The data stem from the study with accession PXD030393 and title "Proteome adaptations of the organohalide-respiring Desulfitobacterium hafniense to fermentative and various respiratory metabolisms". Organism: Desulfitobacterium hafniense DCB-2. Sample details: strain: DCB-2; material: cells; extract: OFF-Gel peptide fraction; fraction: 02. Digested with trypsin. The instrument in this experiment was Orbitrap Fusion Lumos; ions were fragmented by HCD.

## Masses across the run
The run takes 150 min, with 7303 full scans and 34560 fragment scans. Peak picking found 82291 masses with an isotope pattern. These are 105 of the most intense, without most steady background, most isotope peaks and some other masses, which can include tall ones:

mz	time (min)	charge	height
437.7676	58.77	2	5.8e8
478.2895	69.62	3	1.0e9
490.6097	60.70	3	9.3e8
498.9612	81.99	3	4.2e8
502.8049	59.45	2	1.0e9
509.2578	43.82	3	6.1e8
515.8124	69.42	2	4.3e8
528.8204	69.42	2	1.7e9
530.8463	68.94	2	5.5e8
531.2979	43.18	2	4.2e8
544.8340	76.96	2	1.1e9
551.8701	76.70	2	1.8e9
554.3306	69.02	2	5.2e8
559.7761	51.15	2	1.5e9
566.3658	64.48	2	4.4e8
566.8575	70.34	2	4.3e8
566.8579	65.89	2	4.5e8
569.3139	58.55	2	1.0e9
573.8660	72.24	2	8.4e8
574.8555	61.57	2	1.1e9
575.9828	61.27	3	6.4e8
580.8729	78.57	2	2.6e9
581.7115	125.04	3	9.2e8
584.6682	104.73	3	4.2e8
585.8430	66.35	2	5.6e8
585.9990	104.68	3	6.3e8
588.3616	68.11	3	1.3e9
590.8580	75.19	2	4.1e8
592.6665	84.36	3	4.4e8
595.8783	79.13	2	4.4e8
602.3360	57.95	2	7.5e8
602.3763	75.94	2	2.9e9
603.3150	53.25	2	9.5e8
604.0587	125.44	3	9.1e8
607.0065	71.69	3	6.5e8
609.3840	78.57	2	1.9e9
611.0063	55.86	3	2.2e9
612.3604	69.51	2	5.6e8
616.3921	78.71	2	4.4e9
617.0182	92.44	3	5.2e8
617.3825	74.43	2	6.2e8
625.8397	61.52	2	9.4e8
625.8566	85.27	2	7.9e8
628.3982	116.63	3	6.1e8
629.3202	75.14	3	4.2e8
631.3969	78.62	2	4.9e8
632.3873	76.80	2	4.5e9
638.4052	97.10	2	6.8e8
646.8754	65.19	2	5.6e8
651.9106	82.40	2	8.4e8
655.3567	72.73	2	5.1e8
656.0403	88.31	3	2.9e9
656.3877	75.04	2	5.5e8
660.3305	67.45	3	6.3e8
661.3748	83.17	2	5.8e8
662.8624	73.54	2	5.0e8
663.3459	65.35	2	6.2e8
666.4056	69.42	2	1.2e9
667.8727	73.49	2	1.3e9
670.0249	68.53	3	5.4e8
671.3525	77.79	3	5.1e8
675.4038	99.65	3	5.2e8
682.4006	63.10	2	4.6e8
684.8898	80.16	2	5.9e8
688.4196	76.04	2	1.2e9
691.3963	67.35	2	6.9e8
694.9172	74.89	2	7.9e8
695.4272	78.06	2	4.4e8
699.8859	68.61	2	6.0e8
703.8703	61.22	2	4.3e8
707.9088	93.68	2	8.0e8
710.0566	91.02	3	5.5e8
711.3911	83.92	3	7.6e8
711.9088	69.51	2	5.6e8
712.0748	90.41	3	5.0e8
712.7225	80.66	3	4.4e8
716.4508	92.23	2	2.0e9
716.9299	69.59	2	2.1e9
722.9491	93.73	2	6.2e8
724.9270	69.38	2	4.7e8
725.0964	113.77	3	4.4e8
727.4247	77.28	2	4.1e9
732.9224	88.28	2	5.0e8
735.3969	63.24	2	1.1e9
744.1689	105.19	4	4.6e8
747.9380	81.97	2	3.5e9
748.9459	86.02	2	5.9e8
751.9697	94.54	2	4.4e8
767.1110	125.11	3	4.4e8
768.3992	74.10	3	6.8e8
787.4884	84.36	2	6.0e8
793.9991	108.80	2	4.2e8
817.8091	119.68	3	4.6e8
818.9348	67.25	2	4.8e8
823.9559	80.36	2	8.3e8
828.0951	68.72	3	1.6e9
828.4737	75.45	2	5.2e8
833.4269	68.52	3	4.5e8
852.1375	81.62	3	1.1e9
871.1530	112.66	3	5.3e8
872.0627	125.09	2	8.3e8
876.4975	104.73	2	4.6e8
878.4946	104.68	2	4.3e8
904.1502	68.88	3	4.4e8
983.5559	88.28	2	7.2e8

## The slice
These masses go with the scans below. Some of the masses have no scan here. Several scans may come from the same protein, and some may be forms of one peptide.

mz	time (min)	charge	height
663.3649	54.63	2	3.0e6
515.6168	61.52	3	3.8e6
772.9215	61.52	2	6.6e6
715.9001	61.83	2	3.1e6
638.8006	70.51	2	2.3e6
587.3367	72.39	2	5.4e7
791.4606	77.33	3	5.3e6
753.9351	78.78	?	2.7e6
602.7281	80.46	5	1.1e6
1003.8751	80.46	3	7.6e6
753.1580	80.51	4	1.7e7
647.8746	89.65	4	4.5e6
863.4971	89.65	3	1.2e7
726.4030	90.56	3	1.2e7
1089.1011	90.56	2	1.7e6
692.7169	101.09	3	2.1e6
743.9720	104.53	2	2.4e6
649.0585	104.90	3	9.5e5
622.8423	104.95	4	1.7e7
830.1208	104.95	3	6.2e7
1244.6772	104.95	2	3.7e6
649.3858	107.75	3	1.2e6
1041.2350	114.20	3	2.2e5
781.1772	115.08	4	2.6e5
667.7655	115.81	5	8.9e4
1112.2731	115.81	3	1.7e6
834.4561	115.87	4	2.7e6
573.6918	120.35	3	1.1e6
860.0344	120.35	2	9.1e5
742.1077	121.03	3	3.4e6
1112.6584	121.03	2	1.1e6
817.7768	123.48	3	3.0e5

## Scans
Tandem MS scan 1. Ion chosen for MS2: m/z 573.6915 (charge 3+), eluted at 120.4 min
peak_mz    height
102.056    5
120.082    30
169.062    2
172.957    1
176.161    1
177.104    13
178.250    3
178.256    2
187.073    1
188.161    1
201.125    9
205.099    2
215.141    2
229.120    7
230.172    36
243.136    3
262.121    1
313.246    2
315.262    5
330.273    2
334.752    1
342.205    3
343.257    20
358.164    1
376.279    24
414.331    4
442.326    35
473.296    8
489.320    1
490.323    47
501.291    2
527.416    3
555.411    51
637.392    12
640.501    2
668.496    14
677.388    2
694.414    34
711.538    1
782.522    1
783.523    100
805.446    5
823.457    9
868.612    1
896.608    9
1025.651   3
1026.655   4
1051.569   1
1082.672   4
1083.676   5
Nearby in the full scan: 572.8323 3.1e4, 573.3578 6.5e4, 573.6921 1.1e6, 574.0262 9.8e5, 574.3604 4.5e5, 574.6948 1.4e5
Call: (tmt)-LVLIDLEGFNK(tmt), very strong
From: FAD linked oxidase domain protein (Dhaf_4383, B8FVI6)
Peak labels: 783.523 -> b5+; 555.411 -> b3+; 490.323 -> y2+; 230.172 -> cleaved tag; 442.326 -> b2+; 694.414 -> y4+; 120.082 -> immonium F; 376.279 -> y1+; 343.257 -> b1+; 668.496 -> b4+; 177.104 -> internal GF-CO; 637.392 -> y3+; 823.457 -> y5+; 896.608 -> b6+; 201.125 -> internal ID-CO; 473.296 -> y2-NH3+; 229.120 -> internal ID; 315.262 -> a1+; 102.056 -> immonium E; 1083.676 -> b8+ M+1; 805.446 -> y5-H2O+; 1082.672 -> b8+; 1026.655 -> b7+ M+1; 414.331 -> a2+; 1025.651 -> b7+; 243.136 -> internal LE; 527.416 -> a3+; 342.205 -> internal LID; 205.099 -> internal GF; 677.388 -> y4-NH3+; 640.501 -> a4+; 215.141 -> internal LE-CO; 169.062 -> internal EG-H2O; 868.612 -> a6+; 1051.569 -> y7+; 358.164 -> internal DLE; 187.073 -> internal EG; 262.121 -> internal FN

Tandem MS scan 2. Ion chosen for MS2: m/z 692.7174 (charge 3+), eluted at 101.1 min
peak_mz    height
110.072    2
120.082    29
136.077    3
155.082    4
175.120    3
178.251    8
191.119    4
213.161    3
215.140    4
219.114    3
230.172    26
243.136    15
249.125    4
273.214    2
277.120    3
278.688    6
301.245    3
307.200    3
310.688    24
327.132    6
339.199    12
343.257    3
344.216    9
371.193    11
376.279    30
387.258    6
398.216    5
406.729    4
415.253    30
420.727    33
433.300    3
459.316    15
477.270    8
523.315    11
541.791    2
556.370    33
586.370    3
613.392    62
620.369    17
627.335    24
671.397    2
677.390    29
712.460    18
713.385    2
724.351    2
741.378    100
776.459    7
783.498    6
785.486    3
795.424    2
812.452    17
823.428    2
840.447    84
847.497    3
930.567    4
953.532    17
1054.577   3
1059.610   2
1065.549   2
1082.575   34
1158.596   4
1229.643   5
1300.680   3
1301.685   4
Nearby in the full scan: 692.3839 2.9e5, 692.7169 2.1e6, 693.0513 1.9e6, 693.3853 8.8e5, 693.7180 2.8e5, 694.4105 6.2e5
Call: (tmt)-NAPDNVLEFAVGPM(ox)K(tmt), very strong
From: FAD linked oxidase domain protein (Dhaf_4383, B8FVI6)
Peak labels: 741.378 -> b5+; 840.447 -> b6+; 613.392 -> y4-CH4SO+; 1082.575 -> b8+; 556.370 -> y3-CH4SO+; 415.253 -> b2+; 376.279 -> y1+; 677.390 -> y4+; 120.082 -> immonium F; 230.172 -> cleaved tag; 310.688 -> y3++; 627.335 -> b4+; 712.460 -> y5-CH4SO+; 953.532 -> b7+; 620.369 -> y3+; 812.452 -> a6+; 243.136 -> internal LE; 459.316 -> y2-CH4SO+; 339.199 -> y4++; 523.315 -> y2+; 344.216 -> b1+; 776.459 -> y5+; 387.258 -> a2+; 783.498 -> y6-CH4SO+; 327.132 -> internal PDN; 278.688 -> y3-CH4SO++; 1229.643 -> b9+; 1301.685 -> b10+ M+1; 930.567 -> y7-CH4SO+; 155.082 -> internal GP; 249.125 -> internal EF-CO; 215.140 -> internal LE-CO; 191.119 -> internal FA-CO; 219.114 -> internal FA; 1300.680 -> b10+; 1054.577 -> a8+; 277.120 -> internal EF; 307.200 -> y4-CH4SO++; 213.161 -> internal VL; 847.497 -> y6+; 823.428 -> b6-NH3+; 724.351 -> b5-NH3+; 713.385 -> a5+; 1059.610 -> y8-CH4SO+; 1065.549 -> b8-NH3+

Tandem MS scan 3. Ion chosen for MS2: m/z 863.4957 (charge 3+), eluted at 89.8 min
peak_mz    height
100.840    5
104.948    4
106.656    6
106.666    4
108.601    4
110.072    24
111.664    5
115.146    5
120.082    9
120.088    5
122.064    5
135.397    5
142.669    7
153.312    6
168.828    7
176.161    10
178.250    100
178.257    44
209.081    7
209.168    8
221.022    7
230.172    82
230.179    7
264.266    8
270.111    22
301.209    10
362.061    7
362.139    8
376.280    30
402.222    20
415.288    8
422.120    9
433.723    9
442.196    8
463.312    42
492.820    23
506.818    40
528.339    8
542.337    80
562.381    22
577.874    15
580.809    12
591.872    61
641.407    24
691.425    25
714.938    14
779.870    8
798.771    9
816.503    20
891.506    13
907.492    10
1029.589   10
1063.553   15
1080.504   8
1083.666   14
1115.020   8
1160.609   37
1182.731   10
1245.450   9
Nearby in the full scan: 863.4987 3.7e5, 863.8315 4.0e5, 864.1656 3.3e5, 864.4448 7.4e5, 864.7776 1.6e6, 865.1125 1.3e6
Call: (tmt)-GDGK(tmt)PVAVVFPGDAEEVSK(tmt), very strong
From: FAD linked oxidase domain protein (Dhaf_4383, B8FVI6)
Peak labels: 230.172 -> cleaved tag; 542.337 -> b7++; 591.872 -> b8++; 463.312 -> y2+; 506.818 -> b6++; 1160.609 -> y9+; 376.280 -> y1+; 691.425 -> y4+; 641.407 -> b9++; 270.111 -> internal PGD; 562.381 -> y3+; 816.503 -> b4+; 402.222 -> b2+; 1063.553 -> y8+; 1083.666 -> b7+; 714.938 -> b10++; 891.506 -> y6+; 580.809 -> y9++; 1182.731 -> b8+; 120.082 -> immonium F; 415.288 -> internal GK(tmt)

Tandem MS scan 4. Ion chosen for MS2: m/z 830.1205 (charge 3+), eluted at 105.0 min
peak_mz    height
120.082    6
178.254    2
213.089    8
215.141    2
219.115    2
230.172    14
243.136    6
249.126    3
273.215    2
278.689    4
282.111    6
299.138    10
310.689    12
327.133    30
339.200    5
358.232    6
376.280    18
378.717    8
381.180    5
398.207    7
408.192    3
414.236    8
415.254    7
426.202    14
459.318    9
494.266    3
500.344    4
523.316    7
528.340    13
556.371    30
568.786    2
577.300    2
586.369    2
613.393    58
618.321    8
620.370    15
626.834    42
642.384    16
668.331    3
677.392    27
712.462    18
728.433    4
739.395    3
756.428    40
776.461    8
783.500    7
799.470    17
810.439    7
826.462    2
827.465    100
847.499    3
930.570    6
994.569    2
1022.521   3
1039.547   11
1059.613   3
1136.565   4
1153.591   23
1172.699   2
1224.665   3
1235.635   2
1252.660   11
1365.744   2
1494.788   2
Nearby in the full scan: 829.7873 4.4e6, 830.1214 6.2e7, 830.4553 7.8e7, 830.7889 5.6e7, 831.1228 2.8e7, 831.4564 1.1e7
Against scan 2, the neutral mass is about 412.21 Da heavier. The peaks in common include scan 2's y1+, y2+, y3+, y3++, y4+, y4++, y5+ and y6+. Moved by the same mass: that scan's b1+ to 756.428 (b5+ here), b2+ to 827.465 (b6+ here), b4+ to 1039.547 (b8+ here), b5+ to 1153.591 (b9+ here), b6+ to 1252.660 (b10+ here).
Call: (tmt)-QGLNNAPDNVLEFAVGPM(ox)K(tmt), very strong
From: FAD linked oxidase domain protein (Dhaf_4383, B8FVI6)
Peak labels: 827.465 -> b6+; 613.393 -> y4-CH4SO+; 756.428 -> b5+; 556.371 -> y3-CH4SO+; 327.133 -> internal PDN; 677.392 -> y4+; 1153.591 -> b9+; 712.462 -> y5-CH4SO+; 376.280 -> y1+; 799.470 -> a6+; 642.384 -> b4+; 620.370 -> y3+; 230.172 -> cleaved tag; 426.202 -> internal PDNV; 528.340 -> b3+; 310.689 -> y3++; 1252.660 -> b10+; 1039.547 -> b8+; 459.318 -> y2-CH4SO+; 776.461 -> y5+; 213.089 -> internal PD; 783.500 -> y6-CH4SO+; 810.439 -> b6-NH3+; 415.254 -> b2+; 523.316 -> y2+; 243.136 -> internal LE; 358.232 -> b1+; 930.570 -> y7-CH4SO+; 120.082 -> immonium F; 339.200 -> y4++; 1136.565 -> b9-NH3+; 728.433 -> a5+; 278.689 -> y3-CH4SO++; 500.344 -> a3+; 1059.613 -> y8-CH4SO+; 847.499 -> y6+; 1224.665 -> a10+; 739.395 -> b5-NH3+; 668.331 -> internal PDNVLE; 1022.521 -> b8-NH3+; 1494.788 -> b12+; 994.569 -> y7+; 1365.744 -> b11+; 219.115 -> internal FA; 1235.635 -> b10-NH3+; 1172.699 -> y9-CH4SO+; 215.141 -> internal LE-CO

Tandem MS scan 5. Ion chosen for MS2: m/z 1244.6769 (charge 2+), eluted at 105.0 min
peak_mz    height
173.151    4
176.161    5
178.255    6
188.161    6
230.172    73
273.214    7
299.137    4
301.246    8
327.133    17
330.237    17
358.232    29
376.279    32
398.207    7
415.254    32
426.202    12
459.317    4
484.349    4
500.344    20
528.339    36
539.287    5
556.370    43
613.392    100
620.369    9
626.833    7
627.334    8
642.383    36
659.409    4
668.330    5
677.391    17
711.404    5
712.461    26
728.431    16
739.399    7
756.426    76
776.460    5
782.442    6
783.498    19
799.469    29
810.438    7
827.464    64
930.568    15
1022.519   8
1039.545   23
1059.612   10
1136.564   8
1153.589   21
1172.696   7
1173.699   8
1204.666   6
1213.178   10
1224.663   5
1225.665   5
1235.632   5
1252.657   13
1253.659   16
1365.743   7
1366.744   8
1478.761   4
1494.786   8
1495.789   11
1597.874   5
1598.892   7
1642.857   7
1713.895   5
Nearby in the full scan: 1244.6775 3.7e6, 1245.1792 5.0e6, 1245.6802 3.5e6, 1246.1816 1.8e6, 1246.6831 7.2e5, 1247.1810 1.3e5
Same neutral mass as scan 4, at another charge and at about the same time. Shared peaks include that scan's b9+, b10+, b11+, b12+, y1+, y3+, y4+ and y5+.
Call: (tmt)-QGLNNAPDNVLEFAVGPM(ox)K(tmt), very strong
From: FAD linked oxidase domain protein (Dhaf_4383, B8FVI6)
Peak labels: 613.392 -> y4-CH4SO+; 756.426 -> b5+; 230.172 -> cleaved tag; 827.464 -> b6+; 556.370 -> y3-CH4SO+; 528.339 -> b3+; 642.383 -> b4+; 415.254 -> b2+; 376.279 -> y1+; 358.232 -> b1+; 799.469 -> a6+; 712.461 -> y5-CH4SO+; 1039.545 -> b8+; 1153.589 -> b9+; 500.344 -> a3+; 783.498 -> y6-CH4SO+; 330.237 -> a1+; 327.133 -> internal PDN; 677.391 -> y4+; 728.431 -> a5+; 1253.659 -> b10+ M+1; 930.568 -> y7-CH4SO+; 1252.657 -> b10+; 426.202 -> internal PDNV; 1495.789 -> b12+ M+1; 1059.612 -> y8-CH4SO+; 620.369 -> y3+; 1366.744 -> b11+ M+1; 1173.699 -> y9-CH4SO+ M+1; 1136.564 -> b9-NH3+; 1494.786 -> b12+; 1022.519 -> b8-NH3+; 810.438 -> b6-NH3+; 1365.743 -> b11+; 1172.696 -> y9-CH4SO+; 739.399 -> b5-NH3+; 1225.665 -> a10+ M+1; 668.330 -> internal PDNVLE; 776.460 -> y5+; 1224.663 -> a10+; 1235.632 -> b10-NH3+; 539.287 -> internal PDNVL; 459.317 -> y2-CH4SO+

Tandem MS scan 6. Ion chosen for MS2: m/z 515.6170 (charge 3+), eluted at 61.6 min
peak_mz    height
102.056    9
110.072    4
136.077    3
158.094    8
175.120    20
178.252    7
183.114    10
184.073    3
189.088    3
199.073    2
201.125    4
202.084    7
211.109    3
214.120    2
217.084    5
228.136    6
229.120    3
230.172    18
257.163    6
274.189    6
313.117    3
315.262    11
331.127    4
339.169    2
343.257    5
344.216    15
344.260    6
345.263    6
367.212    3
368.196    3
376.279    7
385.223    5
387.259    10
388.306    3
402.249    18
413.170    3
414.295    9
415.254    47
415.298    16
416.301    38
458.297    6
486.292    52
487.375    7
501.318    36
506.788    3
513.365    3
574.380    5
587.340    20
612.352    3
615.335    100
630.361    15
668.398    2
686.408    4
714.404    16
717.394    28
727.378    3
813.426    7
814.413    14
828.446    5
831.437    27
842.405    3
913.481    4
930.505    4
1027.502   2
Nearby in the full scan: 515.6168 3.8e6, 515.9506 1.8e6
Call: (tmt)-NAAEVNSEVQVR, very strong
From: ABC transporter substrate-binding protein (Dhaf_2828, B8FXD3)
Peak labels: 615.335 -> b4+; 486.292 -> b3+; 415.254 -> b2+; 501.318 -> y4+; 717.394 -> y6+; 831.437 -> y7+; 175.120 -> y1+; 587.340 -> a4+; 230.172 -> cleaved tag; 402.249 -> y3+; 714.404 -> b5+; 630.361 -> y5+; 344.216 -> b1+; 814.413 -> y7-NH3+; 387.259 -> a2+; 102.056 -> immonium E; 158.094 -> y1-NH3+; 202.084 -> internal NS; 813.426 -> y7-H2O+; 274.189 -> y2+; 458.297 -> a3+; 228.136 -> internal VQ; 257.163 -> y2-NH3+; 217.084 -> internal SE; 385.223 -> y3-NH3+; 828.446 -> b6+; 930.505 -> y8+; 201.125 -> internal EV-CO; 686.408 -> a5+; 913.481 -> y8-NH3+; 331.127 -> internal NSE; 612.352 -> y5-H2O+; 184.073 -> internal NS-H2O; 211.109 -> internal EV-H2O; 189.088 -> internal SE-CO; 229.120 -> internal EV; 313.117 -> internal NSE-H2O; 199.073 -> internal SE-H2O; 214.120 -> internal VN; 1027.502 -> b8-NH3+

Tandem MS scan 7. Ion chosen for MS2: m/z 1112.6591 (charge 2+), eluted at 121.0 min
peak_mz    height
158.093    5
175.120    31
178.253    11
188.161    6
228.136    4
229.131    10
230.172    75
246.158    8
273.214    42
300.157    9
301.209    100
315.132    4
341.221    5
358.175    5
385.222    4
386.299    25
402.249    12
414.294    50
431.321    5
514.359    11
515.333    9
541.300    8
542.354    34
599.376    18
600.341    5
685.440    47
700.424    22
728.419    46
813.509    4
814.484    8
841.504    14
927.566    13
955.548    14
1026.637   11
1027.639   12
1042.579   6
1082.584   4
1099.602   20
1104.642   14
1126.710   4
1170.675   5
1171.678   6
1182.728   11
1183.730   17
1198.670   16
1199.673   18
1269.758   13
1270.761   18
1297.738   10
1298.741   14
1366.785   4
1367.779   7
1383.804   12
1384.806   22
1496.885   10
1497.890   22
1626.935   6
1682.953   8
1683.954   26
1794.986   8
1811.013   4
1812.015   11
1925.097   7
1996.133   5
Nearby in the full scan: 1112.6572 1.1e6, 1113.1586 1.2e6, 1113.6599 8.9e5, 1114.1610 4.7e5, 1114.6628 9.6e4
Call: (tmt)-AIQGELNSGVVIEGLLGVAR, very strong
From: FAD linked oxidase domain protein (Dhaf_4383, B8FVI6)
Peak labels: 301.209 -> b1+; 230.172 -> cleaved tag; 414.294 -> b2+; 685.440 -> y7+; 728.419 -> b5+; 273.214 -> a1+; 542.354 -> b3+; 175.120 -> y1+; 386.299 -> a2+; 700.424 -> a5+; 1099.602 -> b9+; 1270.761 -> y13+ M+1; 599.376 -> b4+; 1199.673 -> b10+ M+1; 1198.670 -> b10+; 1298.741 -> b11+ M+1; 841.504 -> b6+; 955.548 -> b7+; 1269.758 -> y13+; 927.566 -> y9+; 402.249 -> y4+; 1383.804 -> y14+; 1027.639 -> y10+ M+1; 1026.637 -> y10+; 514.359 -> a3+; 1182.728 -> y12+; 1297.738 -> b11+; 229.131 -> y2-NH3+; 1496.885 -> y15+; 300.157 -> internal GEL; 515.333 -> y5+; 814.484 -> y8+; 1682.953 -> y17+; 246.158 -> y2+; 1367.779 -> y14-NH3+ M+1; 1042.579 -> b8+; 1171.678 -> a10+ M+1; 158.093 -> y1-NH3+; 1170.675 -> a10+; 341.221 -> internal GLLG; 358.175 -> internal NSGV; 1082.584 -> b9-NH3+; 813.509 -> a6+; 228.136 -> internal LN; 1366.785 -> y14-NH3+; 1811.013 -> y18+; 315.132 -> internal QGE; 385.222 -> y4-NH3+

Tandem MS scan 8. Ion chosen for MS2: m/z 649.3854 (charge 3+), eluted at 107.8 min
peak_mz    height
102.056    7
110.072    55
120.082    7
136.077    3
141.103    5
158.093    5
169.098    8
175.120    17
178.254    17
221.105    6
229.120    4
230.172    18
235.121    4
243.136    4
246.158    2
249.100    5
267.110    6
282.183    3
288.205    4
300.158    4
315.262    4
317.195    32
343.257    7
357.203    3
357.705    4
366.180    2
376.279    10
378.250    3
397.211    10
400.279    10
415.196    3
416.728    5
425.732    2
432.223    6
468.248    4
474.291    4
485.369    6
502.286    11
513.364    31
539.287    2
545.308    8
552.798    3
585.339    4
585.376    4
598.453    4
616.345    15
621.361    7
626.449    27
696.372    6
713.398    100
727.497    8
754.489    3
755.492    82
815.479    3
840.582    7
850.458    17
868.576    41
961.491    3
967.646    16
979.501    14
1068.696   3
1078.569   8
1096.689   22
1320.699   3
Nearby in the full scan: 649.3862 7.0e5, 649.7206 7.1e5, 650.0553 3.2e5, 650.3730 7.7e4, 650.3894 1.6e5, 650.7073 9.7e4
Call: (tmt)-IGIIQ(deam)IVEHPALDAAR, very strong
From: ABC transporter substrate-binding protein (Dhaf_2828, B8FXD3)
Peak labels: 713.398 -> y7+; 755.492 -> b5+; 110.072 -> immonium H; 868.576 -> b6+; 317.195 -> y3+; 513.364 -> b3+; 626.449 -> b4+; 1096.689 -> b8+; 230.172 -> cleaved tag; 850.458 -> y8+; 175.120 -> y1+; 967.646 -> b7+; 616.345 -> y6+; 979.501 -> y9+; 400.279 -> b2+; 397.211 -> internal PALD; 169.098 -> internal PA; 545.308 -> y5+; 1078.569 -> y10+; 727.497 -> a5+; 343.257 -> b1+; 840.582 -> a6+; 102.056 -> immonium E; 485.369 -> a3+; 267.110 -> internal EH; 696.372 -> y7-NH3+; 432.223 -> y4+; 249.100 -> internal EH-H2O; 416.728 -> y8-H2O++; 141.103 -> internal PA-CO; 158.093 -> y1-NH3+; 300.158 -> internal ALD; 315.262 -> a1+; 598.453 -> a4+; 468.248 -> internal PALDA; 243.136 -> internal IQ(deam); 235.121 -> internal HP; 229.120 -> internal VE; 282.183 -> internal PAL; 1320.699 -> y12+; 357.203 -> y7++; 1068.696 -> a8+; 415.196 -> y4-NH3+; 961.491 -> y9-H2O+; 815.479 -> b13++; 246.158 -> y2+; 425.732 -> y8++; 366.180 -> internal VEH; 539.287 -> internal PALDAA

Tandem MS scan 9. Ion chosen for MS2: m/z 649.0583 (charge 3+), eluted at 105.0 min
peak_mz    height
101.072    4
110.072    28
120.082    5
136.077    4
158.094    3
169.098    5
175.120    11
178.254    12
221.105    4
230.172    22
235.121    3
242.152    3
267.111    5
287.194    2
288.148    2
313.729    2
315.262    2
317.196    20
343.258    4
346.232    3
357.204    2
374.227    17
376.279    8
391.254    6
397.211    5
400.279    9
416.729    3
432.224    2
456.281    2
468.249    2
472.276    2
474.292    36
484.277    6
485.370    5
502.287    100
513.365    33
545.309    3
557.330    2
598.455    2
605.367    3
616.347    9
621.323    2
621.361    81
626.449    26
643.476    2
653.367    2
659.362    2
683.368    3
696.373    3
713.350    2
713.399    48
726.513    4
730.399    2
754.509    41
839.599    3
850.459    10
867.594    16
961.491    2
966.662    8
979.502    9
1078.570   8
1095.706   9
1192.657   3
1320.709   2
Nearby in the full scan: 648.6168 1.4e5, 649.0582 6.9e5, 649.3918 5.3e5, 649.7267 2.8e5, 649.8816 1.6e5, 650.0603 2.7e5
Relative to scan 8, the neutral mass is about 0.98 Da lighter. Shared peaks include scan 8's y4+, y5+, y6+, y7+, y7++, y8+, y9+ and y10+. Moved by the same mass: that scan's b5+ to 754.509, b6+ to 867.594, b7+ to 966.662, b8+ to 1095.706.
Call: (tmt)-IGIIQIVEHPALDAAR, very strong
From: ABC transporter substrate-binding protein (Dhaf_2828, B8FXD3)
Peak labels: 713.399 -> y7+; 754.509 -> b5+; 513.365 -> b3+; 110.072 -> immonium H; 626.449 -> b4+; 230.172 -> cleaved tag; 317.196 -> y3+; 867.594 -> b6+; 175.120 -> y1+; 850.459 -> y8+; 979.502 -> y9+; 1095.706 -> b8+; 616.347 -> y6+; 400.279 -> b2+; 966.662 -> b7+; 1078.570 -> y10+; 485.370 -> a3+; 397.211 -> internal PALD; 267.111 -> internal EH; 169.098 -> internal PA; 101.072 -> immonium Q; 343.258 -> b1+; 726.513 -> a5+; 839.599 -> a6+; 158.094 -> y1-NH3+; 545.309 -> y5+; 242.152 -> internal IQ; 416.729 -> y8-H2O++; 696.373 -> y7-NH3+; 235.121 -> internal HP; 315.262 -> a1+; 468.249 -> internal PALDA; 432.224 -> y4+; 357.204 -> y7++; 598.455 -> a4+; 961.491 -> y9-H2O+

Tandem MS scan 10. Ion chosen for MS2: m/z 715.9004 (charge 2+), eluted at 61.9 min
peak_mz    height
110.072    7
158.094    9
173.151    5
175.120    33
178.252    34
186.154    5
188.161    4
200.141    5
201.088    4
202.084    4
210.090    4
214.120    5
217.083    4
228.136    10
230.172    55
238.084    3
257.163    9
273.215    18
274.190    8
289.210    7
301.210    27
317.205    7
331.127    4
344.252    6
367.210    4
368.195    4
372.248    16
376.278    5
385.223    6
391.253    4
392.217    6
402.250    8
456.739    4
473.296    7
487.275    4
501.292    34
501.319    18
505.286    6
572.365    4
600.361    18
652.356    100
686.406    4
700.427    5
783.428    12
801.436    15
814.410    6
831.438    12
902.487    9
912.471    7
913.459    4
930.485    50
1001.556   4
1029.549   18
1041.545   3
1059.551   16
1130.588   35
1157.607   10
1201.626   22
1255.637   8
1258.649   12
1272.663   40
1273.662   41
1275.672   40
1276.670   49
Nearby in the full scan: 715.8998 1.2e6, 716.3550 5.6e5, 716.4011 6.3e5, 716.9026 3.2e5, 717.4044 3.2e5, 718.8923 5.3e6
Relative to scan 6, the neutral mass is about 114.04 Da lighter. Shared peaks include that scan's y1+, y2+, y3+, y4+ and y7+. Shifted by that mass: that scan's b2+ to 301.210 (b1+ here), b3+ to 372.248 (b2+ here), b4+ to 501.292 (b3+ here), b5+ to 600.361 (b4+ here).
Call: (tmt)-AAEVNSEVQVR, very strong
From: ABC transporter substrate-binding protein (Dhaf_2828, B8FXD3)
Peak labels: 230.172 -> cleaved tag; 930.485 -> b7+; 1130.588 -> y10+; 501.292 -> b3+; 175.120 -> y1+; 301.210 -> b1+; 501.319 -> y4+; 273.215 -> a1+; 600.361 -> b4+; 1029.549 -> b8+; 1059.551 -> y9+; 372.248 -> b2+; 801.436 -> b6+; 783.428 -> b6-H2O+; 831.438 -> y7+; 228.136 -> internal VQ; 1157.607 -> b9+; 902.487 -> a7+; 257.163 -> y2-NH3+; 158.094 -> y1-NH3+; 274.190 -> y2+; 402.250 -> y3+; 473.296 -> a3+; 912.471 -> b7-H2O+; 385.223 -> y3-NH3+; 814.410 -> y7-NH3+; 344.252 -> a2+; 214.120 -> internal VN; 200.141 -> internal VQ-CO; 202.084 -> internal NS; 217.083 -> internal SE; 913.459 -> b7-NH3+; 572.365 -> a4+; 331.127 -> internal NSE; 201.088 -> internal AE; 1001.556 -> a8+; 1041.545 -> y9-H2O+

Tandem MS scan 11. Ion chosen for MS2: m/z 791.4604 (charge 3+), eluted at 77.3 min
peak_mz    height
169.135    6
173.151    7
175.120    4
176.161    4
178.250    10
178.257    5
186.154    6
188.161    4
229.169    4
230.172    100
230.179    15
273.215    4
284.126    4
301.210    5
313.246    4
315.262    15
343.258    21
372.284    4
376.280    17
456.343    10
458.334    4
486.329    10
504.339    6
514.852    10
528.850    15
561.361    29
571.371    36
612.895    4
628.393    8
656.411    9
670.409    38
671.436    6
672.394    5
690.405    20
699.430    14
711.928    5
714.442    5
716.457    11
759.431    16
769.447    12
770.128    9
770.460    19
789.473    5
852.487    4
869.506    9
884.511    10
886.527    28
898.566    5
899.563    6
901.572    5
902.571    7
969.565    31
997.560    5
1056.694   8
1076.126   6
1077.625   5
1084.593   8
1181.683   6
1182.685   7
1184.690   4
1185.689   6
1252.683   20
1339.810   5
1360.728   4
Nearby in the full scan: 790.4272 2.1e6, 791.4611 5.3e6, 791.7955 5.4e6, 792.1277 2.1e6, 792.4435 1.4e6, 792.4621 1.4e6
Call: (tmt)-ILDGAK(tmt)PADM(ox)PVEGQK(tmt), very strong
From: ABC transporter substrate-binding protein (Dhaf_2828, B8FXD3)
Peak labels: 230.172 -> cleaved tag; 670.409 -> b9++; 571.371 -> b3+; 969.565 -> y7-CH4SO+; 561.361 -> y3+; 886.527 -> y6+; 343.258 -> b1+; 690.405 -> y4+; 1252.683 -> y10-CH4SO+; 770.460 -> parent-CH4SO+++ M+1; 376.280 -> y1+; 315.262 -> a1+; 528.850 -> b6++; 699.430 -> b5+; 456.343 -> b2+; 486.329 -> y2-H2O+; 869.506 -> y6-NH3+; 770.128 -> parent-CH4SO+++; 628.393 -> b4+; 1084.593 -> y8-CH4SO+; 1056.694 -> b6+; 671.436 -> a5+; 504.339 -> y2+; 1339.810 -> b9+; 789.473 -> y5+; 672.394 -> y4-H2O+; 612.895 -> b8++; 284.126 -> internal PAD

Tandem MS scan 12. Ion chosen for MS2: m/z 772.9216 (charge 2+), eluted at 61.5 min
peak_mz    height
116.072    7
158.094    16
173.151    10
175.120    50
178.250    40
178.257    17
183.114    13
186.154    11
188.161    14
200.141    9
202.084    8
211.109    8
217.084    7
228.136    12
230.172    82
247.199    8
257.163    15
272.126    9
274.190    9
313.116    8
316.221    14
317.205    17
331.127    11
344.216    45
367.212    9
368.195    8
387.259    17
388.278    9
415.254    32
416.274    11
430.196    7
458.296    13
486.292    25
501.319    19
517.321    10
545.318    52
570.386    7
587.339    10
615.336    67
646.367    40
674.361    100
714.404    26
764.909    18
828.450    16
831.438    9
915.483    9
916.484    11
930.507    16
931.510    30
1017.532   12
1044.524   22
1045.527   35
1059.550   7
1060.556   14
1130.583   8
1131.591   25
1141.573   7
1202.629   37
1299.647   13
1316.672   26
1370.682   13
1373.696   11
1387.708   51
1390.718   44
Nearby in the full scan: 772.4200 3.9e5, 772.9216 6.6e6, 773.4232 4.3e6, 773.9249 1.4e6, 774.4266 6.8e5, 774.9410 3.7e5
The same neutral mass as scan 6, in a different charge state and at about the same time. Recurring here: that scan's b4+, b5+, b6+, y1+, y2+, y4+, y7+ and y8+.
Call: (tmt)-NAAEVNSEVQVR, very strong
From: ABC transporter substrate-binding protein (Dhaf_2828, B8FXD3)
Peak labels: 230.172 -> cleaved tag; 615.336 -> b4+; 175.120 -> y1+; 344.216 -> b1+; 415.254 -> b2+; 714.404 -> b5+; 486.292 -> b3+; 1044.524 -> b8+; 501.319 -> y4+; 387.259 -> a2+; 828.450 -> b6+; 158.094 -> y1-NH3+; 930.507 -> y8+; 257.163 -> y2-NH3+; 316.221 -> a1+; 458.296 -> a3+; 331.127 -> internal NSE; 916.484 -> b7+ M+1; 587.339 -> a4+; 915.483 -> b7+; 272.126 -> internal AAE; 831.438 -> y7+; 274.190 -> y2+; 313.116 -> internal NSE-H2O; 1130.583 -> y10+; 430.196 -> internal EVNS; 1059.550 -> y9+

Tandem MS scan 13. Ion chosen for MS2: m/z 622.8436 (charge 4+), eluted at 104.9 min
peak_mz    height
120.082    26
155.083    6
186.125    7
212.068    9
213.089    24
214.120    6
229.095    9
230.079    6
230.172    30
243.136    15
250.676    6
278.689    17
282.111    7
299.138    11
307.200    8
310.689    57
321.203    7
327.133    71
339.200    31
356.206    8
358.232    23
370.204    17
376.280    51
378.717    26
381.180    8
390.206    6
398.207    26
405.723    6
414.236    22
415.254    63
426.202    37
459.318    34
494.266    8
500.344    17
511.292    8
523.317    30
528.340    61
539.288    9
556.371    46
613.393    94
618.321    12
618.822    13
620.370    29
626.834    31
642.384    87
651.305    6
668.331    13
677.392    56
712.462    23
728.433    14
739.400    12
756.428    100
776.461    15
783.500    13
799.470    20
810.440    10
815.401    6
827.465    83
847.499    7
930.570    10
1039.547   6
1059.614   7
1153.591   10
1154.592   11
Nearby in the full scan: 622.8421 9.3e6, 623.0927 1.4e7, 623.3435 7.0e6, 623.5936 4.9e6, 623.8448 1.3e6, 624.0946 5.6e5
Same neutral mass as scan 4, in a different charge state and at about the same time. The peaks in common include that scan's y1+, y2+, y3+, y3++, y4+, y4++, y5+ and y6+.
Call: (tmt)-QGLNNAPDNVLEFAVGPM(ox)K(tmt), very strong
From: FAD linked oxidase domain protein (Dhaf_4383, B8FVI6)
Peak labels: 756.428 -> b5+; 613.393 -> y4-CH4SO+; 642.384 -> b4+; 827.465 -> b6+; 327.133 -> internal PDN; 415.254 -> b2+; 528.340 -> b3+; 310.689 -> y3++; 677.392 -> y4+; 376.280 -> y1+; 556.371 -> y3-CH4SO+; 426.202 -> internal PDNV; 459.318 -> y2-CH4SO+; 339.200 -> y4++; 230.172 -> cleaved tag; 523.317 -> y2+; 620.370 -> y3+; 120.082 -> immonium F; 213.089 -> internal PD; 712.462 -> y5-CH4SO+; 358.232 -> b1+; 799.470 -> a6+; 278.689 -> y3-CH4SO++; 500.344 -> a3+; 776.461 -> y5+; 243.136 -> internal LE; 728.433 -> a5+; 783.500 -> y6-CH4SO+; 668.331 -> internal PDNVLE; 739.400 -> b5-NH3+; 1154.592 -> b9+ M+1; 1153.591 -> b9+; 930.570 -> y7-CH4SO+; 810.440 -> b6-NH3+; 229.095 -> internal NN; 539.288 -> internal PDNVL; 307.200 -> y4-CH4SO++; 1059.614 -> y8-CH4SO+; 847.499 -> y6+; 186.125 -> internal NV-CO; 155.083 -> internal GP; 230.079 -> internal DN; 390.206 -> internal LEF; 214.120 -> internal NV; 1039.547 -> b8+

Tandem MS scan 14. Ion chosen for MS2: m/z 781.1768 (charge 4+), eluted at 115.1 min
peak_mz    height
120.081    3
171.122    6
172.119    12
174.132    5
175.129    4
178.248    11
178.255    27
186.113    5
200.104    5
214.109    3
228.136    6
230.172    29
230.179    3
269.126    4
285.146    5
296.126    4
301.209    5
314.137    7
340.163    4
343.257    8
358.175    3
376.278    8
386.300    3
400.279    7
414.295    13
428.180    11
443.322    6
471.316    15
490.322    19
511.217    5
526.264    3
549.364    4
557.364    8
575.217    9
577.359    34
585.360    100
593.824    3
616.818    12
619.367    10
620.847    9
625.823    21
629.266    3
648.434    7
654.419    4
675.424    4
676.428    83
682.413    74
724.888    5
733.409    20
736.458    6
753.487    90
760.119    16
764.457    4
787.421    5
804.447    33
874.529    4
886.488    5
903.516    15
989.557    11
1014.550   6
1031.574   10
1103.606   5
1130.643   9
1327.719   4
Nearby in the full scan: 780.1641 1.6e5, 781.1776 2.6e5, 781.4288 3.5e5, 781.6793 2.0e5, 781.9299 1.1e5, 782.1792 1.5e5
Call: (tmt)-AIYVPTDNM(ox)VVSAAQSVVQVANENK(tmt), very strong
From: ABC transporter substrate-binding protein (Dhaf_2828, B8FXD3)
Peak labels: 676.428 -> b4+; 577.359 -> b3+; 804.447 -> y5+; 230.172 -> cleaved tag; 733.409 -> y4+; 490.322 -> y2+; 903.516 -> y6+; 414.295 -> b2+; 989.557 -> b7+; 428.180 -> internal PTDN; 1031.574 -> y7+; 619.367 -> y3+; 1130.643 -> y8+; 575.217 -> internal PTDNM(ox); 376.278 -> y1+; 314.137 -> internal PTD; 648.434 -> a4+; 1014.550 -> y7-NH3+; 1103.606 -> b8+; 886.488 -> y6-NH3+; 787.421 -> y5-NH3+; 301.209 -> b1+; 296.126 -> internal PTD-H2O; 874.529 -> b6+; 549.364 -> a3+; 386.300 -> a2+; 358.175 -> internal SAAQ

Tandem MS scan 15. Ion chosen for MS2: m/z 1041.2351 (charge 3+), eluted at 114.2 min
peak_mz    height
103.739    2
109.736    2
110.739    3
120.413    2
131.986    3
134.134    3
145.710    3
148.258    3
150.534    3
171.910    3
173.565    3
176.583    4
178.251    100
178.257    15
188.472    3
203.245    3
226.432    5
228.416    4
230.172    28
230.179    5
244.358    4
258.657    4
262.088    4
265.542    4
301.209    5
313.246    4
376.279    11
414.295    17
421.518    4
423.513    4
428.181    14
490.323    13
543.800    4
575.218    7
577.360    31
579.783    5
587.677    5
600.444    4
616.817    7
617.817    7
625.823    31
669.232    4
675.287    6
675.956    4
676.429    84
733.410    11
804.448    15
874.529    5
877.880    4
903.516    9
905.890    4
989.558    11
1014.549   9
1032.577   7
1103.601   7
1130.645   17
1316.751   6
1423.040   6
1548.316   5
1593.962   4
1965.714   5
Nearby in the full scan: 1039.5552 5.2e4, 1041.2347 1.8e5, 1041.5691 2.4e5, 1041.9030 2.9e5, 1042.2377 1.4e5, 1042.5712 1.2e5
Same neutral mass as scan 14, in a different charge state. The peaks in common include scan 14's b7+, b8+, y1+, y2+, y4+, y5+, y6+ and y8+.
Call: (tmt)-AIYVPTDNM(ox)VVSAAQSVVQVANENK(tmt), very strong
From: ABC transporter substrate-binding protein (Dhaf_2828, B8FXD3)
Peak labels: 676.429 -> b4+; 577.360 -> b3+; 230.172 -> cleaved tag; 1130.645 -> y8+; 414.295 -> b2+; 804.448 -> y5+; 428.181 -> internal PTDN; 490.323 -> y2+; 376.279 -> y1+; 989.558 -> b7+; 733.410 -> y4+; 1014.549 -> y7-NH3+; 903.516 -> y6+; 1103.601 -> b8+; 575.218 -> internal PTDNM(ox); 1316.751 -> y10+; 874.529 -> b6+; 301.209 -> b1+; 262.088 -> internal NM(ox)

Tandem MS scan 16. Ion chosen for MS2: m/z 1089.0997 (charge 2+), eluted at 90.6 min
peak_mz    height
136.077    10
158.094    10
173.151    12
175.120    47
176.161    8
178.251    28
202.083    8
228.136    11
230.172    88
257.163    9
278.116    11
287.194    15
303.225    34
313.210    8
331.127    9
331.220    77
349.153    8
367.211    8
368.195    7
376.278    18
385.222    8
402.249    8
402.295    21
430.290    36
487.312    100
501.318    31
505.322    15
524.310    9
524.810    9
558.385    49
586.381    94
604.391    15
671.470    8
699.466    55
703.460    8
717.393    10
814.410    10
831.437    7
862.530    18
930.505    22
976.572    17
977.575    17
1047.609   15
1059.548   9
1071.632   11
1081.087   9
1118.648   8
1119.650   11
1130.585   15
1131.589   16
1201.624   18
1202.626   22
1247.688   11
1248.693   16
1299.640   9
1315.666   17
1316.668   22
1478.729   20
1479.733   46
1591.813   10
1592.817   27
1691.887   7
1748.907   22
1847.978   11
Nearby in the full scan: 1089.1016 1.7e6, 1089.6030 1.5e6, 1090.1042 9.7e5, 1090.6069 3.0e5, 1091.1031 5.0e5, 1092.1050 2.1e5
Relative to scan 6, the neutral mass is about 632.36 Da heavier. Shared peaks include scan 6's y1+, y3+, y4+, y6+, y7+ and y8+. Shifted by that mass: that scan's b1+ to 976.572 (b7+ here), b2+ to 1047.609 (b8+ here), b3+ to 1118.648 (b9+ here), b4+ to 1247.688 (b10+ here).
Call: (tmt)-TVGVIYNAAEVNSEVQVR, very strong
From: ABC transporter substrate-binding protein (Dhaf_2828, B8FXD3)
Peak labels: 487.312 -> b3+; 586.381 -> b4+; 230.172 -> cleaved tag; 331.220 -> b1+; 699.466 -> b5+; 558.385 -> a4+; 175.120 -> y1+; 430.290 -> b2+; 303.225 -> a1+; 501.318 -> y4+; 1202.626 -> y11+ M+1; 1316.668 -> y12+ M+1; 930.505 -> y8+; 402.295 -> a2+; 1478.729 -> y13+; 1201.624 -> y11+; 862.530 -> b6+; 1315.666 -> y12+; 977.575 -> b7+ M+1; 976.572 -> b7+; 1248.693 -> b10+ M+1; 1131.589 -> y10+ M+1; 1047.609 -> b8+; 1130.585 -> y10+; 228.136 -> internal VQ; 278.116 -> internal YN; 1247.688 -> b10+; 1119.650 -> b9+ M+1; 814.410 -> y7-NH3+; 136.077 -> immonium Y; 717.393 -> y6+; 1591.813 -> y14+; 158.094 -> y1-NH3+; 331.127 -> internal NSE; 257.163 -> y2-NH3+; 1059.548 -> y9+; 349.153 -> internal YNA; 1118.648 -> b9+; 671.470 -> a5+; 402.249 -> y3+; 385.222 -> y3-NH3+; 202.083 -> internal NS; 831.437 -> y7+

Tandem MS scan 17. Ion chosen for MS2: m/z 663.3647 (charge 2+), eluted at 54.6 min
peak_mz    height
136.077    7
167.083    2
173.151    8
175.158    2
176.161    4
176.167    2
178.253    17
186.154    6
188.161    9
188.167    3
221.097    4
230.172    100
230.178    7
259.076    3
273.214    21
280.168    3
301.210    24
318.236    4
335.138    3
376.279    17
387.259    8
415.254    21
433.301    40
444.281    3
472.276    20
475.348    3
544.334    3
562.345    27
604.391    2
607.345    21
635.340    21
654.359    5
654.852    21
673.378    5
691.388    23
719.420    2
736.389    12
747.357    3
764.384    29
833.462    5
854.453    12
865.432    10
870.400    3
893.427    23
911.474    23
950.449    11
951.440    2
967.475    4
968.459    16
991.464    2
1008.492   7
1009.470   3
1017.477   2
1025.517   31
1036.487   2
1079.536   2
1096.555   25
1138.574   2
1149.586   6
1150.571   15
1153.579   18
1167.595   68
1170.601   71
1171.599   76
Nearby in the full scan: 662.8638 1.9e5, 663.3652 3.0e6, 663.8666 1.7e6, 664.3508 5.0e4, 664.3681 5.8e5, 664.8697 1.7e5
Call: (tmt)-ANGYEEGK(tmt), very strong
From: ABC transporter substrate-binding protein (Dhaf_2828, B8FXD3)
Peak labels: 230.172 -> cleaved tag; 433.301 -> y2+; 1025.517 -> y7+; 764.384 -> b5+; 562.345 -> y3+; 301.210 -> b1+; 911.474 -> y6+; 691.388 -> y4+; 893.427 -> b6+; 273.214 -> a1+; 635.340 -> b4+; 415.254 -> b2+; 607.345 -> a4+; 654.852 -> parent-NH3++; 472.276 -> b3+; 376.279 -> y1+; 854.453 -> y5+; 736.389 -> a5+; 950.449 -> b7+; 865.432 -> a6+; 387.259 -> a2+; 1008.492 -> y7-NH3+; 136.077 -> immonium Y; 673.378 -> y4-H2O+; 654.359 -> parent-H2O++; 544.334 -> y3-H2O+; 747.357 -> b5-NH3+; 444.281 -> a3+; 335.138 -> internal NGY

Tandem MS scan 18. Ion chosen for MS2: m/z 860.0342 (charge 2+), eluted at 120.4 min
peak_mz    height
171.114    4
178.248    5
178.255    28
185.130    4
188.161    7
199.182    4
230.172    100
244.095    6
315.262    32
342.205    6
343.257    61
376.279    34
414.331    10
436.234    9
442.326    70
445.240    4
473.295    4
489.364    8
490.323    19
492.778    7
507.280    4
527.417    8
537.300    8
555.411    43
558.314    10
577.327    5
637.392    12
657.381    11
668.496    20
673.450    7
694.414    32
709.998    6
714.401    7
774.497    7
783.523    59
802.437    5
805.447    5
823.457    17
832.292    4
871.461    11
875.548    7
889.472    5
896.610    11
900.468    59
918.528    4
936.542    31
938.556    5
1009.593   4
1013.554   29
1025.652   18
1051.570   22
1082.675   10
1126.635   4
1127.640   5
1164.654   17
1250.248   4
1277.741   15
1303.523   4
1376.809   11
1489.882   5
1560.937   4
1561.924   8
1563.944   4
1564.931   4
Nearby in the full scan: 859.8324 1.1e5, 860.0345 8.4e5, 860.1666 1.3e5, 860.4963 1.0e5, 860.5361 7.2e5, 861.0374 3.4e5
Same neutral mass as scan 1, at another charge and at about the same time. Shared peaks include that scan's b7+, b8+, y1+, y2+, y3+, y4+, y5+ and y7+.
Call: (tmt)-LVLIDLEGFNK(tmt), very strong
From: FAD linked oxidase domain protein (Dhaf_4383, B8FVI6)
Peak labels: 230.172 -> cleaved tag; 442.326 -> b2+; 343.257 -> b1+; 783.523 -> b5+; 555.411 -> b3+; 376.279 -> y1+; 694.414 -> y4+; 315.262 -> a1+; 936.542 -> y6+; 1051.570 -> y7+; 668.496 -> b4+; 490.323 -> y2+; 1025.652 -> b7+; 1164.654 -> y8+; 823.457 -> y5+; 1277.741 -> y9+; 637.392 -> y3+; 1376.809 -> y10+; 896.610 -> b6+; 1082.675 -> b8+; 414.331 -> a2+; 527.417 -> a3+; 342.205 -> internal LID; 805.447 -> y5-H2O+; 473.295 -> y2-NH3+; 918.528 -> y6-H2O+

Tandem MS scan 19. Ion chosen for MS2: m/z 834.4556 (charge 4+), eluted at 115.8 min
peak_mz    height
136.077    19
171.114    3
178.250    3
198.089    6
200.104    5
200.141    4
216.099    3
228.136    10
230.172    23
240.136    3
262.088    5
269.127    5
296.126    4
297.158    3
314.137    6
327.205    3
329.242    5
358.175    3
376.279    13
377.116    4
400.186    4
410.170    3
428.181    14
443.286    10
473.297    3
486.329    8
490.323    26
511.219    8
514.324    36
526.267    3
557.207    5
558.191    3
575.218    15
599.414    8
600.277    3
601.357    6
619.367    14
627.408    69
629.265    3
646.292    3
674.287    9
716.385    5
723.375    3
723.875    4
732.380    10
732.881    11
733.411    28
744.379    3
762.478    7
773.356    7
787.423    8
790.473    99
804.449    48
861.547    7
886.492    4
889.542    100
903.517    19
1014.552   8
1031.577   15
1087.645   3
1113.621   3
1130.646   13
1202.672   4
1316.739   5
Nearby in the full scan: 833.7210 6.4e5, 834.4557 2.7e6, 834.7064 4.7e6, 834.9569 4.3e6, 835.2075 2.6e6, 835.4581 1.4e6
Compared with scan 15, the neutral mass is about 213.11 Da heavier. Recurring here: that scan's y1+, y2+, y4+, y5+, y6+, y8+ and y10+. Shifted by that mass: that scan's b1+ to 514.324 (b3+ here), b2+ to 627.408 (b4+ here), b3+ to 790.473 (b5+ here), b4+ to 889.542 (b6+ here), b6+ to 1087.645 (b8+ here).
Call: (tmt)-VNAIYVPTDNM(ox)VVSAAQSVVQVANENK(tmt), very strong
From: ABC transporter substrate-binding protein (Dhaf_2828, B8FXD3)
Peak labels: 889.542 -> b6+; 790.473 -> b5+; 627.408 -> b4+; 804.449 -> y5+; 514.324 -> b3+; 733.411 -> y4+; 490.323 -> y2+; 230.172 -> cleaved tag; 136.077 -> immonium Y; 903.517 -> y6+; 575.218 -> internal PTDNM(ox); 1031.577 -> y7+; 619.367 -> y3+; 428.181 -> internal PTDN; 376.279 -> y1+; 1130.646 -> y8+; 228.136 -> internal VQ; 443.286 -> b2+; 674.287 -> internal PTDNM(ox)V; 599.414 -> a4+; 1014.552 -> y7-NH3+; 486.329 -> a3+; 787.423 -> y5-NH3+; 861.547 -> a6+; 762.478 -> a5+; 198.089 -> internal QS-H2O; 314.137 -> internal PTD; 601.357 -> y3-H2O+; 329.242 -> b1+; 1316.739 -> y10+; 716.385 -> y4-NH3+; 262.088 -> internal NM(ox); 200.104 -> internal AQ; 1202.672 -> b9+; 377.116 -> internal DNM(ox); 200.141 -> internal VQ-CO; 886.492 -> y6-NH3+; 296.126 -> internal PTD-H2O; 171.114 -> internal VA; 358.175 -> internal SAAQ; 1113.621 -> y8-NH3+; 216.099 -> internal QS; 1087.645 -> b8+; 473.297 -> y2-NH3+; 327.205 -> internal VVQ

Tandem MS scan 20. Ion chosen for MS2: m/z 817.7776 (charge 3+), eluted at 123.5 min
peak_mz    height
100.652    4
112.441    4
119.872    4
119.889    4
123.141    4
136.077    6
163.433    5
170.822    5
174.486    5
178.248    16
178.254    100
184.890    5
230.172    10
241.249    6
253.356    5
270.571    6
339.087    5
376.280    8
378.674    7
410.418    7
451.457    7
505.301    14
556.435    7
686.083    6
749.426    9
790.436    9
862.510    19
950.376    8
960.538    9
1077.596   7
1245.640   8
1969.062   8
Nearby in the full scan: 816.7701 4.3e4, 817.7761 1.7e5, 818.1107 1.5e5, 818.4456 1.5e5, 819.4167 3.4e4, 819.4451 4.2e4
Call: no reliable match

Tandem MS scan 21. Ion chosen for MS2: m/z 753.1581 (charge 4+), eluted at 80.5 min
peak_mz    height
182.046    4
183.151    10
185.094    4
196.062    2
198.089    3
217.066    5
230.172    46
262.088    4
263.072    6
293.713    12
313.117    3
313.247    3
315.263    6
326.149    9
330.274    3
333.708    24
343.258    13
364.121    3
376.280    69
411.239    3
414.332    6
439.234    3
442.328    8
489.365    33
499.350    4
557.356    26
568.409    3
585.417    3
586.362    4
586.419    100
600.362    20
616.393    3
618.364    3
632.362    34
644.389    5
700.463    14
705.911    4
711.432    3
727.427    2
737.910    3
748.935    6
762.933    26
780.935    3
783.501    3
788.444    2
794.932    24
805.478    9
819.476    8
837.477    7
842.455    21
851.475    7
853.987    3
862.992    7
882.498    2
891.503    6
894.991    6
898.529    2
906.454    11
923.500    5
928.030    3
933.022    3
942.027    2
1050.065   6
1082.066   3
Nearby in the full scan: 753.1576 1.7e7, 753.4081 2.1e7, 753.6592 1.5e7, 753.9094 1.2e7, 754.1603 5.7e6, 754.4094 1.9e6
Call: (tmt)-LVDSM(ox)DK(tmt)PGGNISGTTDM(ox)NPIK(tmt), very strong
From: ABC transporter substrate-binding protein (Dhaf_2828, B8FXD3)
Peak labels: 586.419 -> y3+; 376.280 -> y1+; 230.172 -> cleaved tag; 632.362 -> b7++; 489.365 -> y2+; 557.356 -> b3+; 794.932 -> b11++; 842.455 -> b6-CH4SO+; 700.463 -> y4+; 343.258 -> b1+; 293.713 -> y3++; 906.454 -> b6+; 326.149 -> internal PGGN; 442.328 -> b2+; 851.475 -> b12++; 315.263 -> a1+; 894.991 -> b13++; 414.332 -> a2+; 263.072 -> internal M(ox)D; 644.389 -> b4+; 923.500 -> b14++; 262.088 -> internal M(ox)N; 1082.066 -> b17++; 737.910 -> b10++; 568.409 -> y3-H2O+; 439.234 -> internal PGGNI; 364.121 -> internal TDM(ox); 616.393 -> a4+; 783.501 -> y5-CH4SO+; 898.529 -> y6-CH4SO+; 727.427 -> b5-CH4SO+

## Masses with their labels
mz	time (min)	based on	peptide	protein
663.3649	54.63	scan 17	(tmt)-ANGYEEGK(tmt)	ABC transporter substrate-binding protein (B8FXD3)
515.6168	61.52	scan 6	(tmt)-NAAEVNSEVQVR	ABC transporter substrate-binding protein (B8FXD3)
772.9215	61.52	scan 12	(tmt)-NAAEVNSEVQVR	ABC transporter substrate-binding protein (B8FXD3)
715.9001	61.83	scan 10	(tmt)-AAEVNSEVQVR	ABC transporter substrate-binding protein (B8FXD3)
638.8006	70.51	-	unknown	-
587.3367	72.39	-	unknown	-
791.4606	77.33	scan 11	(tmt)-ILDGAK(tmt)PADM(ox)PVEGQK(tmt)	ABC transporter substrate-binding protein (B8FXD3)
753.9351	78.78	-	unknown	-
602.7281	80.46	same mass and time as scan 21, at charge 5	(tmt)-LVDSM(ox)DK(tmt)PGGNISGTTDM(ox)NPIK(tmt)	ABC transporter substrate-binding protein (B8FXD3)
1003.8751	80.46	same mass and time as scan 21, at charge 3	(tmt)-LVDSM(ox)DK(tmt)PGGNISGTTDM(ox)NPIK(tmt)	ABC transporter substrate-binding protein (B8FXD3)
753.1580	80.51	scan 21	(tmt)-LVDSM(ox)DK(tmt)PGGNISGTTDM(ox)NPIK(tmt)	ABC transporter substrate-binding protein (B8FXD3)
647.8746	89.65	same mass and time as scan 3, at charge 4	(tmt)-GDGK(tmt)PVAVVFPGDAEEVSK(tmt)	FAD linked oxidase domain protein (B8FVI6)
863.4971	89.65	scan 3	(tmt)-GDGK(tmt)PVAVVFPGDAEEVSK(tmt)	FAD linked oxidase domain protein (B8FVI6)
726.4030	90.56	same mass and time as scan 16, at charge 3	(tmt)-TVGVIYNAAEVNSEVQVR	ABC transporter substrate-binding protein (B8FXD3)
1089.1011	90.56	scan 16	(tmt)-TVGVIYNAAEVNSEVQVR	ABC transporter substrate-binding protein (B8FXD3)
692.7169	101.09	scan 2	(tmt)-NAPDNVLEFAVGPM(ox)K(tmt)	FAD linked oxidase domain protein (B8FVI6)
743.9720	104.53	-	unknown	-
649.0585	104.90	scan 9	(tmt)-IGIIQIVEHPALDAAR	ABC transporter substrate-binding protein (B8FXD3)
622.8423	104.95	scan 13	(tmt)-QGLNNAPDNVLEFAVGPM(ox)K(tmt)	FAD linked oxidase domain protein (B8FVI6)
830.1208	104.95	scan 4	(tmt)-QGLNNAPDNVLEFAVGPM(ox)K(tmt)	FAD linked oxidase domain protein (B8FVI6)
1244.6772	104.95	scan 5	(tmt)-QGLNNAPDNVLEFAVGPM(ox)K(tmt)	FAD linked oxidase domain protein (B8FVI6)
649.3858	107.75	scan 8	(tmt)-IGIIQ(deam)IVEHPALDAAR	ABC transporter substrate-binding protein (B8FXD3)
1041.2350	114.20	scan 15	(tmt)-AIYVPTDNM(ox)VVSAAQSVVQVANENK(tmt)	ABC transporter substrate-binding protein (B8FXD3)
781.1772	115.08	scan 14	(tmt)-AIYVPTDNM(ox)VVSAAQSVVQVANENK(tmt)	ABC transporter substrate-binding protein (B8FXD3)
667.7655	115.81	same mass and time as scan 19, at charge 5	(tmt)-VNAIYVPTDNM(ox)VVSAAQSVVQVANENK(tmt)	ABC transporter substrate-binding protein (B8FXD3)
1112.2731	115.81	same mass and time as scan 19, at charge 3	(tmt)-VNAIYVPTDNM(ox)VVSAAQSVVQVANENK(tmt)	ABC transporter substrate-binding protein (B8FXD3)
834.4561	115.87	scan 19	(tmt)-VNAIYVPTDNM(ox)VVSAAQSVVQVANENK(tmt)	ABC transporter substrate-binding protein (B8FXD3)
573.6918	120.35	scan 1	(tmt)-LVLIDLEGFNK(tmt)	FAD linked oxidase domain protein (B8FVI6)
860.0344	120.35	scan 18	(tmt)-LVLIDLEGFNK(tmt)	FAD linked oxidase domain protein (B8FVI6)
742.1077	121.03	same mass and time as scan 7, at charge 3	(tmt)-AIQGELNSGVVIEGLLGVAR	FAD linked oxidase domain protein (B8FVI6)
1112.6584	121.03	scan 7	(tmt)-AIQGELNSGVVIEGLLGVAR	FAD linked oxidase domain protein (B8FVI6)
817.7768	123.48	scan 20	unknown	-

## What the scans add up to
- Scans 1, 2, 3, 4, 5, 7, 13 and 18: 5 peptides of FAD linked oxidase domain protein (Dhaf_4383, B8FVI6). These scans cover residues 30-48, 257-267, 309-327 and 337-356 of its 430 residues.
- Scans 6, 8, 9, 10, 11, 12, 14, 15, 16, 17, 19 and 21: 9 peptides of ABC transporter substrate-binding protein (Dhaf_2828, B8FXD3). These scans cover residues 51-66, 75-82, 146-167, 182-199, 234-260 and 297-312 of its 341 residues.